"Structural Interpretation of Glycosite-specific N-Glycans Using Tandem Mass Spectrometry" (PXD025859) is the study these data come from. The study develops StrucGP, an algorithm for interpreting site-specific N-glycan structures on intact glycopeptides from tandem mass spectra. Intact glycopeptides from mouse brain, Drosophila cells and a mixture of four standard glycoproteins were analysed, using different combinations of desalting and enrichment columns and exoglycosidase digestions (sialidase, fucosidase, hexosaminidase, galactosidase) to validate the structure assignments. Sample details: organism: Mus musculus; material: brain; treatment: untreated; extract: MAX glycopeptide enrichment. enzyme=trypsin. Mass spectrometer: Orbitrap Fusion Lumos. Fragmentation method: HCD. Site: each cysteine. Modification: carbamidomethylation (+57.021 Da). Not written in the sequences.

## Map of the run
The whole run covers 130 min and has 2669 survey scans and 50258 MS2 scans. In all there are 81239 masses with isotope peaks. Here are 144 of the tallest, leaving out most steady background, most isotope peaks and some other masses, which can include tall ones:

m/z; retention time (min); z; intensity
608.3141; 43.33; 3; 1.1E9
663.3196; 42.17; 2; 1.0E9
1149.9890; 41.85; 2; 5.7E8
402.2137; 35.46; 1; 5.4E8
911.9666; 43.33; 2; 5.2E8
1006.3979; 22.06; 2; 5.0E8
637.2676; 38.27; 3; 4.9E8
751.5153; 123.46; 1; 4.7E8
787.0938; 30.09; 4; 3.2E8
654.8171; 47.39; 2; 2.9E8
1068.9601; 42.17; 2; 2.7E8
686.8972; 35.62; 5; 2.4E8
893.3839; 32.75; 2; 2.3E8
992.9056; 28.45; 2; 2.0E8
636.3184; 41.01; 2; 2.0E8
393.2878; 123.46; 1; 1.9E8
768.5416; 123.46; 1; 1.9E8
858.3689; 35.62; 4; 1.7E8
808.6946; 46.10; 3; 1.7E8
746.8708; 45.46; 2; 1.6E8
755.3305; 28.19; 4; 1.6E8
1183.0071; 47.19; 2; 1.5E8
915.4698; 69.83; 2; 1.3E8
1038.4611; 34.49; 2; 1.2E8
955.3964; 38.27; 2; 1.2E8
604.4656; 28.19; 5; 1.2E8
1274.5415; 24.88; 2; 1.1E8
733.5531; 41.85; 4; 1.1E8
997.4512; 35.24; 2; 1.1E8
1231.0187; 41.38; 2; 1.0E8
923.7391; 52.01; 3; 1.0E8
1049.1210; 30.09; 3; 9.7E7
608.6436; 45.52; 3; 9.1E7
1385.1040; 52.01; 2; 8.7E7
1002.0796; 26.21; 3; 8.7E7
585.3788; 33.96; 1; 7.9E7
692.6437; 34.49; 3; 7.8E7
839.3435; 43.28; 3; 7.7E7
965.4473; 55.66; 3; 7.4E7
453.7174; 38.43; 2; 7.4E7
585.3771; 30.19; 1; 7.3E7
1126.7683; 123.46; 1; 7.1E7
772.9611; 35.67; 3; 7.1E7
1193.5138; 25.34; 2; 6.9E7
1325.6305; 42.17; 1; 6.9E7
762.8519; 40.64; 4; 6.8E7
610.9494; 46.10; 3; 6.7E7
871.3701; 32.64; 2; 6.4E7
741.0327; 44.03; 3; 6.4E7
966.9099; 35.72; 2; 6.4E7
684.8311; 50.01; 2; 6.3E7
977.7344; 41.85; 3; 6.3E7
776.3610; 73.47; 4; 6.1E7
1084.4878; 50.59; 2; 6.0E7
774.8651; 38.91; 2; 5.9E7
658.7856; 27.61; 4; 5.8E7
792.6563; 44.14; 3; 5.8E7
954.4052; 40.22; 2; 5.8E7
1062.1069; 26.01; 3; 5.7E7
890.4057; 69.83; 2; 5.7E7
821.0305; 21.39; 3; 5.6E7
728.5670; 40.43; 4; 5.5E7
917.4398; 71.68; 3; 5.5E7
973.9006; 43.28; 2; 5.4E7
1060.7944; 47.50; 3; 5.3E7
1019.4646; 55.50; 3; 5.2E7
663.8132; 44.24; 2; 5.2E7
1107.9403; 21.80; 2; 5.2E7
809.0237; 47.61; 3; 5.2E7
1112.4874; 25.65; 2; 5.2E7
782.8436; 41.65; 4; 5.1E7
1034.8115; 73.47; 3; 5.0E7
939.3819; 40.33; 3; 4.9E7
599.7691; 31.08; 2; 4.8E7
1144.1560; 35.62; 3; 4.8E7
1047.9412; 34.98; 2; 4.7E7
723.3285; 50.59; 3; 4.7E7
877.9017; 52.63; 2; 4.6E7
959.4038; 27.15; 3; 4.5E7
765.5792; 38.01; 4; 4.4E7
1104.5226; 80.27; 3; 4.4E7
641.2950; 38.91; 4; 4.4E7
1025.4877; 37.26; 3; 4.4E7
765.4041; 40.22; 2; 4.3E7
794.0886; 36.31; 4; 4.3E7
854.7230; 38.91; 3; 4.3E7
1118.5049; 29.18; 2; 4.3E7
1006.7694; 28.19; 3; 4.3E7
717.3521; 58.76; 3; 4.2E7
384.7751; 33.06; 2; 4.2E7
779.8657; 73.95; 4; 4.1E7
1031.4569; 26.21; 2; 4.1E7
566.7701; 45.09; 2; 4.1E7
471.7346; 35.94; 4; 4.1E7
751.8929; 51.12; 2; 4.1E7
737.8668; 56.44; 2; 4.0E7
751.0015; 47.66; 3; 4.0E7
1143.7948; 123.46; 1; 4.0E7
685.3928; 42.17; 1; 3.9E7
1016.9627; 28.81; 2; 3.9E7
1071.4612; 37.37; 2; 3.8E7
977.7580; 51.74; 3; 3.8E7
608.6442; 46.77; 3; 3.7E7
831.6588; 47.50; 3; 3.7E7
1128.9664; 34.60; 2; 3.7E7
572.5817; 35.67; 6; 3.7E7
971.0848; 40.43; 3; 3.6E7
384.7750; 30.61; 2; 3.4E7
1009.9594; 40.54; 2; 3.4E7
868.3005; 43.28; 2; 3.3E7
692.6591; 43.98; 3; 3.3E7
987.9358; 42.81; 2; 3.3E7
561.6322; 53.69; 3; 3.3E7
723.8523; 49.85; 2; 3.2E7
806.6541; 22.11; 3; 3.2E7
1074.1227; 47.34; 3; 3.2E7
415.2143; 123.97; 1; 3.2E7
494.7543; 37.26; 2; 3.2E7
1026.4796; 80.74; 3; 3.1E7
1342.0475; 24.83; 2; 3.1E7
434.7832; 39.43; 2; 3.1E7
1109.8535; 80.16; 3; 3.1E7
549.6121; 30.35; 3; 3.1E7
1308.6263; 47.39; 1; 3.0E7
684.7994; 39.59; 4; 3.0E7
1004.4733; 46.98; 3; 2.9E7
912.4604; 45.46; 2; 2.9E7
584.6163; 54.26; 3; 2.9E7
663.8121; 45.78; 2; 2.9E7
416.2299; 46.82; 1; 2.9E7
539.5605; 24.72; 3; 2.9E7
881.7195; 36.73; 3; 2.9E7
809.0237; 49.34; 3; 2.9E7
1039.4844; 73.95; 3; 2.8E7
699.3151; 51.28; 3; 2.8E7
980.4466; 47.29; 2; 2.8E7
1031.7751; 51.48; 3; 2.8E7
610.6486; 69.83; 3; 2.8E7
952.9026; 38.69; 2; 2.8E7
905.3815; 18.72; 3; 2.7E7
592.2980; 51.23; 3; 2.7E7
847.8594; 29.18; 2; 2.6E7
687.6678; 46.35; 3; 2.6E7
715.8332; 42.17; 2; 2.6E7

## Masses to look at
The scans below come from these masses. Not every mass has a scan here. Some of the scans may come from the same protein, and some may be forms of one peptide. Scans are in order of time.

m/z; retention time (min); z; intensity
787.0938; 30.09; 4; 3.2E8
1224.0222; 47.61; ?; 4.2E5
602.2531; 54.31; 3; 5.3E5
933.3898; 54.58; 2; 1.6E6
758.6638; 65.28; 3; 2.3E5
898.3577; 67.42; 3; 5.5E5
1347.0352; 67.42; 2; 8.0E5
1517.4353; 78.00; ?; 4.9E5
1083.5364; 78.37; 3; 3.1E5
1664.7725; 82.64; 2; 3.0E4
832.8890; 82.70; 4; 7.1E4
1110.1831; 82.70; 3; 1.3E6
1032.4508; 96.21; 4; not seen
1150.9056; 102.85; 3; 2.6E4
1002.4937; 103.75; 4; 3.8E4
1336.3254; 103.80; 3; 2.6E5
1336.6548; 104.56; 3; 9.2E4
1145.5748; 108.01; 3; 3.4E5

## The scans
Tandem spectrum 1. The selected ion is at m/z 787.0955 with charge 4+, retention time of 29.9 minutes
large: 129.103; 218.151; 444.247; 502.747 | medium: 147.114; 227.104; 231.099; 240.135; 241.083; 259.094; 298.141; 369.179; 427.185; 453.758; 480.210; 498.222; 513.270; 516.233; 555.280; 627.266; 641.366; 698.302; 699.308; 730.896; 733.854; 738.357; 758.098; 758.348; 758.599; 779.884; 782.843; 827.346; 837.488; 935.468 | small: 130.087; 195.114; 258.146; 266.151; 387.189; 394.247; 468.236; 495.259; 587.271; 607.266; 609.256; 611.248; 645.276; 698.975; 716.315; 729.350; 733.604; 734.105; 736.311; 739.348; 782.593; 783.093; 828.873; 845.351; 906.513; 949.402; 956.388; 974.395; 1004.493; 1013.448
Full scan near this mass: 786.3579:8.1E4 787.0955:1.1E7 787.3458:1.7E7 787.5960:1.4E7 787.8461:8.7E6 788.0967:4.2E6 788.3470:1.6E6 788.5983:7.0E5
Proposed sequence: unidentified

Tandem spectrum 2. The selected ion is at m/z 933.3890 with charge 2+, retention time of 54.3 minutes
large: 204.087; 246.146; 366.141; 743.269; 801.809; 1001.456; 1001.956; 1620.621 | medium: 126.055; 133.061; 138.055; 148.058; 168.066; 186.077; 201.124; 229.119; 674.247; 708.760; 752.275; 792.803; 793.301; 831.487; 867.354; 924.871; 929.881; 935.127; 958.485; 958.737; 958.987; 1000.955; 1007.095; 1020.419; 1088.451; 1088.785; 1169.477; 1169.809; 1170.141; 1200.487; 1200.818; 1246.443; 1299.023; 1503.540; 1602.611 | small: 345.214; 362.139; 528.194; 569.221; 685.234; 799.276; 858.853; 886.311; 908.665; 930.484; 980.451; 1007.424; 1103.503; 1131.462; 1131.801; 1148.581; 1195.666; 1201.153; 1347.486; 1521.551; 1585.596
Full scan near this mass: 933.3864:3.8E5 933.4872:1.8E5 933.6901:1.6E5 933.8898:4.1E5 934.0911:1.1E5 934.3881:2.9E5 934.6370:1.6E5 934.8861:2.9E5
Proposed sequence: METYCNSGSTDTSSVIN
Estimated confidence: confident
Marked peaks:
mz,ion
133.061,y1
246.146,y2
345.214,y3
980.451,y10
362.139,b3
685.234,b5
799.276,b6
886.311,b7
1246.443,b11
1347.486,b12
1521.551,b14
1620.621,b15
229.119,y2-NH3
1503.540,b14-H2O
1602.611,b15-H2O
924.871,p-NH3++

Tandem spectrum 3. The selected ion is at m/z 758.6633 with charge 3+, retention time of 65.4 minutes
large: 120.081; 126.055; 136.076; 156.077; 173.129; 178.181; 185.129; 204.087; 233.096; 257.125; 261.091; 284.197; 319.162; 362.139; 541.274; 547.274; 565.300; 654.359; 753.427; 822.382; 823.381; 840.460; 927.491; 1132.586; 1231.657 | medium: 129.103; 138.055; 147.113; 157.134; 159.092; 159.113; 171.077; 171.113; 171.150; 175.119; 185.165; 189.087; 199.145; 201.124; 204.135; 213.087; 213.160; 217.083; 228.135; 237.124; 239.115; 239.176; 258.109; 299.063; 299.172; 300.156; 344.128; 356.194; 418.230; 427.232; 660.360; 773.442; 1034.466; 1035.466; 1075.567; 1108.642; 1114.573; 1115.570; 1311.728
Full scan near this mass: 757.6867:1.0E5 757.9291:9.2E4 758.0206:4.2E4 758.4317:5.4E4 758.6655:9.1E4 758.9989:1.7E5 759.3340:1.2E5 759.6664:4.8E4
Compared with scan 2, this peptide measures about 408.20 Da heavier. Shared peaks include scan 2's b3. Shifted by that mass: scan 2's y1 to 541.274 (y5 here), y2 to 654.359 (y6 here), y3 to 753.427 (y7 here).
Proposed sequence: METYCNSGSTDTSSVINAVTH
Estimated confidence: confident
Marked peaks:
mz,ion
156.077,y1
257.125,y2
356.194,y3
427.232,y4
541.274,y5
654.359,y6
753.427,y7
840.460,y8
927.491,y9
261.091,b2
362.139,b3
239.115,y2-H2O
344.128,b3-H2O
233.096,a2
299.172,internal-INA
136.076,immonium Y

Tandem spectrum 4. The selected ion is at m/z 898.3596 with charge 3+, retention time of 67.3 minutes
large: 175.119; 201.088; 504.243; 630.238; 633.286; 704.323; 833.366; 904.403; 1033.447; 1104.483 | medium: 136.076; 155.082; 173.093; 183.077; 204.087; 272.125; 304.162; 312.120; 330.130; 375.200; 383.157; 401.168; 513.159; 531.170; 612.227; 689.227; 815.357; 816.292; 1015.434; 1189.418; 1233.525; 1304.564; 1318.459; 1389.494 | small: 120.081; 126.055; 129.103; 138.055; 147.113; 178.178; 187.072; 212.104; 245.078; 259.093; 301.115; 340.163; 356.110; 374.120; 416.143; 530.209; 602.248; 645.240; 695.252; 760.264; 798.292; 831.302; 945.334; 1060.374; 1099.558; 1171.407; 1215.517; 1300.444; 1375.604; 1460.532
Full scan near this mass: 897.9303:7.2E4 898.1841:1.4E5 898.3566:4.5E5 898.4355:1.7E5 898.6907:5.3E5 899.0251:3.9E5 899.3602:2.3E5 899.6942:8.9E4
Proposed sequence: GGGEDDVGEEDEEAAEAEAEAEEAER
Estimated confidence: confident
Marked peaks:
mz,ion
175.119,y1
304.162,y2
375.200,y3
504.243,y4
633.286,y5
704.323,y6
833.366,y7
904.403,y8
1033.447,y9
1104.483,y10
1233.525,y11
1304.564,y12
1375.604,y13
301.115,b4
416.143,b5
531.170,b6
630.238,b7
1060.374,b11
1189.418,b12
1318.459,b13
1389.494,b14
1460.532,b15
815.357,y7-H2O
1015.434,y9-H2O
1215.517,y11-H2O
513.159,b6-H2O
612.227,b7-H2O
798.292,b9-H2O
1171.407,b12-H2O
1300.444,b13-H2O
602.248,a7
173.093,internal-EA-CO
183.077,internal-EA-H2O
187.072,internal-GE
201.088,internal-EA
245.078,internal-ED
259.093,internal-EE
272.125,internal-DVG
330.130,internal-DDV
356.110,internal-EED-H2O
374.120,internal-EED
401.168,internal-DVGE

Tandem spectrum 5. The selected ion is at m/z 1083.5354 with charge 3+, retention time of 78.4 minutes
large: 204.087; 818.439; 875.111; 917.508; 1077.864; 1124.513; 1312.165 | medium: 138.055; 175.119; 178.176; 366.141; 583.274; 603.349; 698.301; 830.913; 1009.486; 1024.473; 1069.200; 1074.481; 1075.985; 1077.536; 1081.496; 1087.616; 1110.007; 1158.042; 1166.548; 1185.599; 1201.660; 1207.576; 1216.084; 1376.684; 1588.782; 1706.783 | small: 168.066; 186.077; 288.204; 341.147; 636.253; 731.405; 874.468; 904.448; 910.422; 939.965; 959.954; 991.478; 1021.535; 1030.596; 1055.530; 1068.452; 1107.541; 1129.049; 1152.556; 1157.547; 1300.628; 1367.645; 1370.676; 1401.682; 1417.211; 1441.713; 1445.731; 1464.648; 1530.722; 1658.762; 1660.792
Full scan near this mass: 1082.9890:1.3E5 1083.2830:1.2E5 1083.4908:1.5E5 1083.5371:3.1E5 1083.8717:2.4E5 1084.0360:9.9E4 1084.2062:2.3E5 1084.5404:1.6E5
Proposed sequence: SESLQQNLLHGYAFSQDENGIVSQSEVIR
Estimated confidence: confident
Marked peaks:
mz,ion
175.119,y1
288.204,y2
603.349,y5
731.405,y6
818.439,y7
917.508,y8
1030.596,y9
1087.616,y10
1201.660,y11
1445.731,y13
830.913,y15++
904.448,y16++
939.965,y17++
1370.676,b12
1441.713,b13
1588.782,b14
959.954,b17++
1024.473,b18++
1081.496,b19++
1110.007,b20++
1166.548,b21++
1216.084,b22++
1157.547,b21-H2O++
1158.042,b21-NH3++
1207.576,b22-NH3++
1077.536,p-H2O+++
1077.864,p-NH3+++

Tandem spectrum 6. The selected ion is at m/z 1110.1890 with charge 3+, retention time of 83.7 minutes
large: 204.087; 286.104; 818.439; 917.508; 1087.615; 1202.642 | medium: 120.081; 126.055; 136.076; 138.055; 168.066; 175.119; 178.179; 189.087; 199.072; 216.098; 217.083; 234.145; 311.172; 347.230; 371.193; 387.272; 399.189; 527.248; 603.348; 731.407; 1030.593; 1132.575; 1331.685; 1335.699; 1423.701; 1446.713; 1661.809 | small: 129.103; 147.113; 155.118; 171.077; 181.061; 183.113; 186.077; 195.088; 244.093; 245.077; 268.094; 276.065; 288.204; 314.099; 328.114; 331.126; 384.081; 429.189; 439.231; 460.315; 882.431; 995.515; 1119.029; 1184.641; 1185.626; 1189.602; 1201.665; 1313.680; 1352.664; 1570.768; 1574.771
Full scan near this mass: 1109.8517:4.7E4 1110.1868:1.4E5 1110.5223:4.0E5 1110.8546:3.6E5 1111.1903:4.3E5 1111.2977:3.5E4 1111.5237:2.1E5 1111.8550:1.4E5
Compared with scan 5, the neutral mass is about 79.96 Da heavier. The peaks in common include that scan's y2, y5, y6, y7, y8, y9, y10 and y11.
Proposed sequence: SES[+79.9663]LQQNLLHGYAFSQDENGIVSQSEVIR
Estimated confidence: probable
Not ruled out: S[+79.9663]ESLQQNLLHGYAFSQDENGIVSQSEVIR [unlikely]
The peaks do not settle the modification site.
Marked peaks for the leading candidate:
mz,ion
175.119,y1
288.204,y2
387.272,y3
603.348,y5
731.407,y6
818.439,y7
917.508,y8
1030.593,y9
1087.615,y10
1201.665,y11
1352.664,y24++
217.083,b2
384.081,b3
1184.641,y11-NH3
1313.680,y12-NH3
199.072,b2-H2O
286.104,b3-H3PO4
399.189,b4-H3PO4
527.248,b5-H3PO4
882.431,b8-H3PO4
995.515,b9-H3PO4
1132.575,b10-H3PO4
1189.602,b11-H3PO4
1423.701,b13-H3PO4
1570.768,b14-H3PO4
189.087,a2
195.088,internal-HG
216.098,internal-SQ
244.093,internal-QD
245.077,internal-DE
331.126,internal-SQD
429.189,internal-HGYA
120.081,immonium F
136.076,immonium Y

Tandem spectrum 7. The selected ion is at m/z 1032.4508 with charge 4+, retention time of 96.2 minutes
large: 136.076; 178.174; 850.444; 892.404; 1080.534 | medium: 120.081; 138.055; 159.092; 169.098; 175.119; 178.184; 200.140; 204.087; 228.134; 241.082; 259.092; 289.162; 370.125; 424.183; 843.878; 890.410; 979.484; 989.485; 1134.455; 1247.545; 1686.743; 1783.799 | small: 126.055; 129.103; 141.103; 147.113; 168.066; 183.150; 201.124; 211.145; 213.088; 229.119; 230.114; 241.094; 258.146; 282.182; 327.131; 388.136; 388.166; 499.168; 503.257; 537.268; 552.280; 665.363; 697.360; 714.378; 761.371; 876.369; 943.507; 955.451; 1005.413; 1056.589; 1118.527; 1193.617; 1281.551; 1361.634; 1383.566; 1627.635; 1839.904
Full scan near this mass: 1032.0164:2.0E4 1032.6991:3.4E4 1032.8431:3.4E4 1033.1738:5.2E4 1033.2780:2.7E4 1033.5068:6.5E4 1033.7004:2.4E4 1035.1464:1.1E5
Proposed sequence: GMQAMDGEVLLPALYEEEEEEEEEEEEVEEEQVEK
Estimated confidence: possible
Marked peaks:
mz,ion
147.113,y1
761.371,y6
890.410,y7
989.485,y8
1118.527,y9
388.166,b4
129.103,y1-H2O
258.146,y2-H2O
136.076,immonium Y

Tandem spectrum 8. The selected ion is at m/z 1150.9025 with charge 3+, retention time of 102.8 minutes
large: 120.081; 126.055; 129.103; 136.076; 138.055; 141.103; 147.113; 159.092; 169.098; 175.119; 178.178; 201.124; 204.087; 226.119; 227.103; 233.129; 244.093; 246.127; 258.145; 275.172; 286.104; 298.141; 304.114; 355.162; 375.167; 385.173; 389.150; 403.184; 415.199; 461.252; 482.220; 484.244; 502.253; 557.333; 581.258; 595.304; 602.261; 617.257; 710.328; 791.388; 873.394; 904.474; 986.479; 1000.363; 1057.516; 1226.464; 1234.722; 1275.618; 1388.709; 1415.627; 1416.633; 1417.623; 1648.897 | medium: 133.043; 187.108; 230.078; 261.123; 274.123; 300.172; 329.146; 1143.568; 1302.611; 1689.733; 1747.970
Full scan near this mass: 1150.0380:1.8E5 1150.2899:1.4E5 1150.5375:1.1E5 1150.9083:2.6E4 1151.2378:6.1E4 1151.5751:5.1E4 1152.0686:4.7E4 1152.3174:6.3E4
Proposed sequence: IWDVNVNSVVSTFPM[+15.9949]GSNVLDQQLGCLWQK
Estimated confidence: probable
Marked peaks:
mz,ion
147.113,y1
275.172,y2
461.252,y3
791.388,y6
904.474,y7
1275.618,y10
1388.709,y11
300.172,b2
415.199,b3
129.103,y1-H2O
258.145,y2-NH3
1143.568,y9-NH3
986.479,y17-H2O++
329.146,internal-DVN
389.150,internal-PM[+15.9949]GS
602.261,internal-PM[+15.9949]GSNV
120.081,immonium F
133.043,immonium C(cam)
159.092,immonium W

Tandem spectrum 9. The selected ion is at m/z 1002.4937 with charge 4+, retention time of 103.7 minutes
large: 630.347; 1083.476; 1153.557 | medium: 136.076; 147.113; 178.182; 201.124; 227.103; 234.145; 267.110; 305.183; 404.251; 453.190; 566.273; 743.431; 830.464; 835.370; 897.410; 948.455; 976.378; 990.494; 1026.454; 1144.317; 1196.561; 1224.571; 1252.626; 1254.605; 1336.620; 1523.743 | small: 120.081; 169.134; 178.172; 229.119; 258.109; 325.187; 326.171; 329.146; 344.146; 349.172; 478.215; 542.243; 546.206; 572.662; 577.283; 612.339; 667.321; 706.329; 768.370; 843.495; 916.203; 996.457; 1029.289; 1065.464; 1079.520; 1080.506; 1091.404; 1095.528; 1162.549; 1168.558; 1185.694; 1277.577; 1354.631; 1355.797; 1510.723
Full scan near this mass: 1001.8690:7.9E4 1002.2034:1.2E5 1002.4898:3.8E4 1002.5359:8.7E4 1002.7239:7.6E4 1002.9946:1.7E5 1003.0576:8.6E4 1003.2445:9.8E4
Proposed sequence: HEWITTEEGIGTVGISNFAQEALGDVVYCSLPEVGTK
Estimated confidence: confident
Marked peaks:
mz,ion
147.113,y1
305.183,y3
404.251,y4
630.347,y6
743.431,y7
830.464,y8
990.494,y9
1153.557,y10
577.283,y10++
1252.626,y11
1523.743,y14
267.110,b2
453.190,b3
566.273,b4
667.321,b5
768.370,b6
897.410,b7
1026.454,b8
1083.476,b9
542.243,b9++
1196.561,b10
1354.631,b12
1510.723,b14
612.339,y6-H2O
1065.464,b9-H2O
1336.620,b12-H2O
1168.558,a10
201.124,internal-TV
227.103,internal-PE
229.119,internal-EV
258.109,internal-QE
326.171,internal-PEV
329.146,internal-AQE
120.081,immonium F
136.076,immonium Y

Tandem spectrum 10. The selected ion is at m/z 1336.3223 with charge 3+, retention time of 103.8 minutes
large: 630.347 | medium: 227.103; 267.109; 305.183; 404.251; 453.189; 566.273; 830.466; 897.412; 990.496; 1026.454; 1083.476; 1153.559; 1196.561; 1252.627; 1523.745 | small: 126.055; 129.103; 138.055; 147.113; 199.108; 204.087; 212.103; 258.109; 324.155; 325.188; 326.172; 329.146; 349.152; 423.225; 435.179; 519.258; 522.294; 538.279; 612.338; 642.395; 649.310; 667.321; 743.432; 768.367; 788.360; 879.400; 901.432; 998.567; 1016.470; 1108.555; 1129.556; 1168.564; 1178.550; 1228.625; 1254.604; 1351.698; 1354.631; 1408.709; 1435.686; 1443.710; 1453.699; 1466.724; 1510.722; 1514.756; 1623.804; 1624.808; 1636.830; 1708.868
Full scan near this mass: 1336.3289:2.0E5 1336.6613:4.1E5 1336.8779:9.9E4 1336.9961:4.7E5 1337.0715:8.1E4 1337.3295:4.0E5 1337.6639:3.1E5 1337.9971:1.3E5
Same neutral mass as scan 9, at another charge and at about the same time. The peaks in common include that scan's y4, y6, y7, y8, y9, y10, y11 and y14.
Proposed sequence: HEWITTEEGIGTVGISNFAQEALGDVVYCSLPEVGTK
Estimated confidence: confident
Marked peaks:
mz,ion
147.113,y1
305.183,y3
404.251,y4
630.347,y6
743.432,y7
830.466,y8
990.496,y9
1153.559,y10
1252.627,y11
1351.698,y12
1466.724,y13
1523.745,y14
1636.830,y15
267.109,b2
453.189,b3
566.273,b4
667.321,b5
768.367,b6
897.412,b7
1026.454,b8
1083.476,b9
1196.561,b10
1354.631,b12
1453.699,b13
1510.722,b14
1623.804,b15
129.103,y1-H2O
612.338,y6-H2O
435.179,b3-H2O
649.310,b5-H2O
879.400,b7-H2O
1178.550,b10-H2O
1435.686,b13-H2O
538.279,a4
1168.564,a10
199.108,internal-PE-CO
227.103,internal-PE
258.109,internal-QE
326.172,internal-PEV
329.146,internal-AQE
349.152,internal-SNF
1624.808,b15 13C

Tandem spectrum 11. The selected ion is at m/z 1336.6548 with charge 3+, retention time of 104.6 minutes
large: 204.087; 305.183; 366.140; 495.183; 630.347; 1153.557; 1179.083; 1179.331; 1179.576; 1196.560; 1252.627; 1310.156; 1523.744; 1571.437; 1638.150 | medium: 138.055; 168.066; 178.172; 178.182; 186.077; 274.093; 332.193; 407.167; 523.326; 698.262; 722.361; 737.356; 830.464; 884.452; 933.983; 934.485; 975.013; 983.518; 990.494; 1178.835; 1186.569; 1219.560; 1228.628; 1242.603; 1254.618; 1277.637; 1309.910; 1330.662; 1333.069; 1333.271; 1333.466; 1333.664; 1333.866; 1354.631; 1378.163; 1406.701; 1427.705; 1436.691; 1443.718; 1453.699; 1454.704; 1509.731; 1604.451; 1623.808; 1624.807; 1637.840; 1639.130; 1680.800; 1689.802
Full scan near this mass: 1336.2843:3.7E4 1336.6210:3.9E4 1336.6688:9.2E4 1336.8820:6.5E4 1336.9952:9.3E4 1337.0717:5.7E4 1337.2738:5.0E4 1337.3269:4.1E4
Proposed sequence: HEWITTEEGIGTVGISNFAQEALGDVVYCSLPEVGTK at M+1
Estimated confidence: possible
Not ruled out: HEWITTEEGIGTVGISNFAQ[+0.9840]EALGDVVYCSLPEVGTK [unlikely]; HEWITTEEGIGTVGISN[+0.9840]FAQEALGDVVYCSLPEVGTK [unlikely]
Marked peaks for the leading candidate:
mz,ion
305.183,y3
630.347,y6
830.464,y8
990.494,y9
1153.557,y10
1252.627,y11
1523.744,y14
1277.637,y24++
1196.560,b10
1354.631,b12
1453.699,b13
1623.808,b15
1242.603,b23++
1378.163,b26++
1427.705,b27++
1680.800,b31-NH3++
1454.704,b13 13C
1624.807,b15 13C

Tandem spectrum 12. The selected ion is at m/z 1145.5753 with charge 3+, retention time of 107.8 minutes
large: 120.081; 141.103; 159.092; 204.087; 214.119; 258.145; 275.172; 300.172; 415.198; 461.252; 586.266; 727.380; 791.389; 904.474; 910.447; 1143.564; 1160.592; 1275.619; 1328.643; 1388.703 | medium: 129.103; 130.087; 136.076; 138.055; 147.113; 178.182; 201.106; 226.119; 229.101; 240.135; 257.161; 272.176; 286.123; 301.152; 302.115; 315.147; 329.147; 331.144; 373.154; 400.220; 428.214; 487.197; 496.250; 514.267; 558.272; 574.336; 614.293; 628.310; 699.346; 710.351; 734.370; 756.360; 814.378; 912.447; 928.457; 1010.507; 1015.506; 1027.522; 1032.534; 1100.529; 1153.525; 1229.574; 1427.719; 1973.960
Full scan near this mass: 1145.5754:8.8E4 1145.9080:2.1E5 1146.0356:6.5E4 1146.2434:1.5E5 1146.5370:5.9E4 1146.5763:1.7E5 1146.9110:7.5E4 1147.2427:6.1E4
Compared with scan 8, this peptide measures about 15.98 Da lighter. The peaks in common include scan 8's b3, y1, y2, y3, y6, y7, y10 and y11.
Proposed sequence: IWDVNVNSVVSTFPMGSNVLDQQLGCLWQK
Estimated confidence: confident
Marked peaks:
mz,ion
147.113,y1
275.172,y2
461.252,y3
574.336,y4
734.370,y5
791.389,y6
904.474,y7
1032.534,y8
1160.592,y9
1275.619,y10
1388.703,y11
1973.960,y17
300.172,b2
415.198,b3
514.267,b4
628.310,b5
727.380,b6
928.457,b8
1027.522,b9
129.103,y1-H2O
130.087,y1-NH3
257.161,y2-H2O
258.145,y2-NH3
1015.506,y8-NH3
1143.564,y9-NH3
710.351,b6-NH3
910.447,b8-H2O
272.176,a2
201.106,internal-PM-CO
214.119,internal-VN
229.101,internal-PM
286.123,internal-PMG
301.152,internal-VNS
302.115,internal-WD
315.147,internal-WQ
329.147,internal-DVN
331.144,internal-LGC
373.154,internal-PMGS
400.220,internal-VNSV
428.214,internal-DVNV
487.197,internal-PMGSN
586.266,internal-PMGSNV
120.081,immonium F
159.092,immonium W

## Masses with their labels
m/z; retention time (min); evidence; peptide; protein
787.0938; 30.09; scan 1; unassigned; -
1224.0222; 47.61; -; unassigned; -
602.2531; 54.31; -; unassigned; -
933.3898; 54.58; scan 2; METYCNSGSTDTSSVIN; Bdh1
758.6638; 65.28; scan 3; METYCNSGSTDTSSVINAVTH; Bdh1
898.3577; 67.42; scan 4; GGGEDDVGEEDEEAAEAEAEAEEAER; Vgf
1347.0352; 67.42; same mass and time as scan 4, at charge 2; GGGEDDVGEEDEEAAEAEAEAEEAER; Vgf
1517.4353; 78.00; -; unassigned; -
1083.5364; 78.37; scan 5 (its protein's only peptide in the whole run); SESLQQNLLHGYAFSQDENGIVSQSEVIR; Atp8a1 (rests on one peptide)
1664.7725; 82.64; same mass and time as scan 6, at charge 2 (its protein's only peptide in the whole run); SES[+79.9663]LQQNLLHGYAFSQDENGIVSQSEVIR (site uncertain); Atp8a1 (rests on one peptide)
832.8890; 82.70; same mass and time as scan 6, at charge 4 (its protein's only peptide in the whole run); SES[+79.9663]LQQNLLHGYAFSQDENGIVSQSEVIR (site uncertain); Atp8a1 (rests on one peptide)
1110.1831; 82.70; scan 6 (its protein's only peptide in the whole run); SES[+79.9663]LQQNLLHGYAFSQDENGIVSQSEVIR (site uncertain); Atp8a1 (rests on one peptide)
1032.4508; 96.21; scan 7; GMQAMDGEVLLPALYEEEEEEEEEEEEVEEEQVEK (uncertain); Ccdc136, if the peptide is right
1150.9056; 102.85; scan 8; IWDVNVNSVVSTFPM[+15.9949]GSNVLDQQLGCLWQK; Wdr1
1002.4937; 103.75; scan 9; HEWITTEEGIGTVGISNFAQEALGDVVYCSLPEVGTK; Gcsh
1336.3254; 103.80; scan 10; HEWITTEEGIGTVGISNFAQEALGDVVYCSLPEVGTK; Gcsh
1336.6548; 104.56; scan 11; HEWITTEEGIGTVGISNFAQEALGDVVYCSLPEVGTK at M+1 (modification uncertain); Gcsh
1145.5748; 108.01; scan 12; IWDVNVNSVVSTFPMGSNVLDQQLGCLWQK; Wdr1

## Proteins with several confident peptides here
- Scans 2 and 3: 2 peptides of D-beta-hydroxybutyrate dehydrogenase, mitochondrial (Bdh1, Q80XN0). These scans cover residues 284-304 of its 343 residues.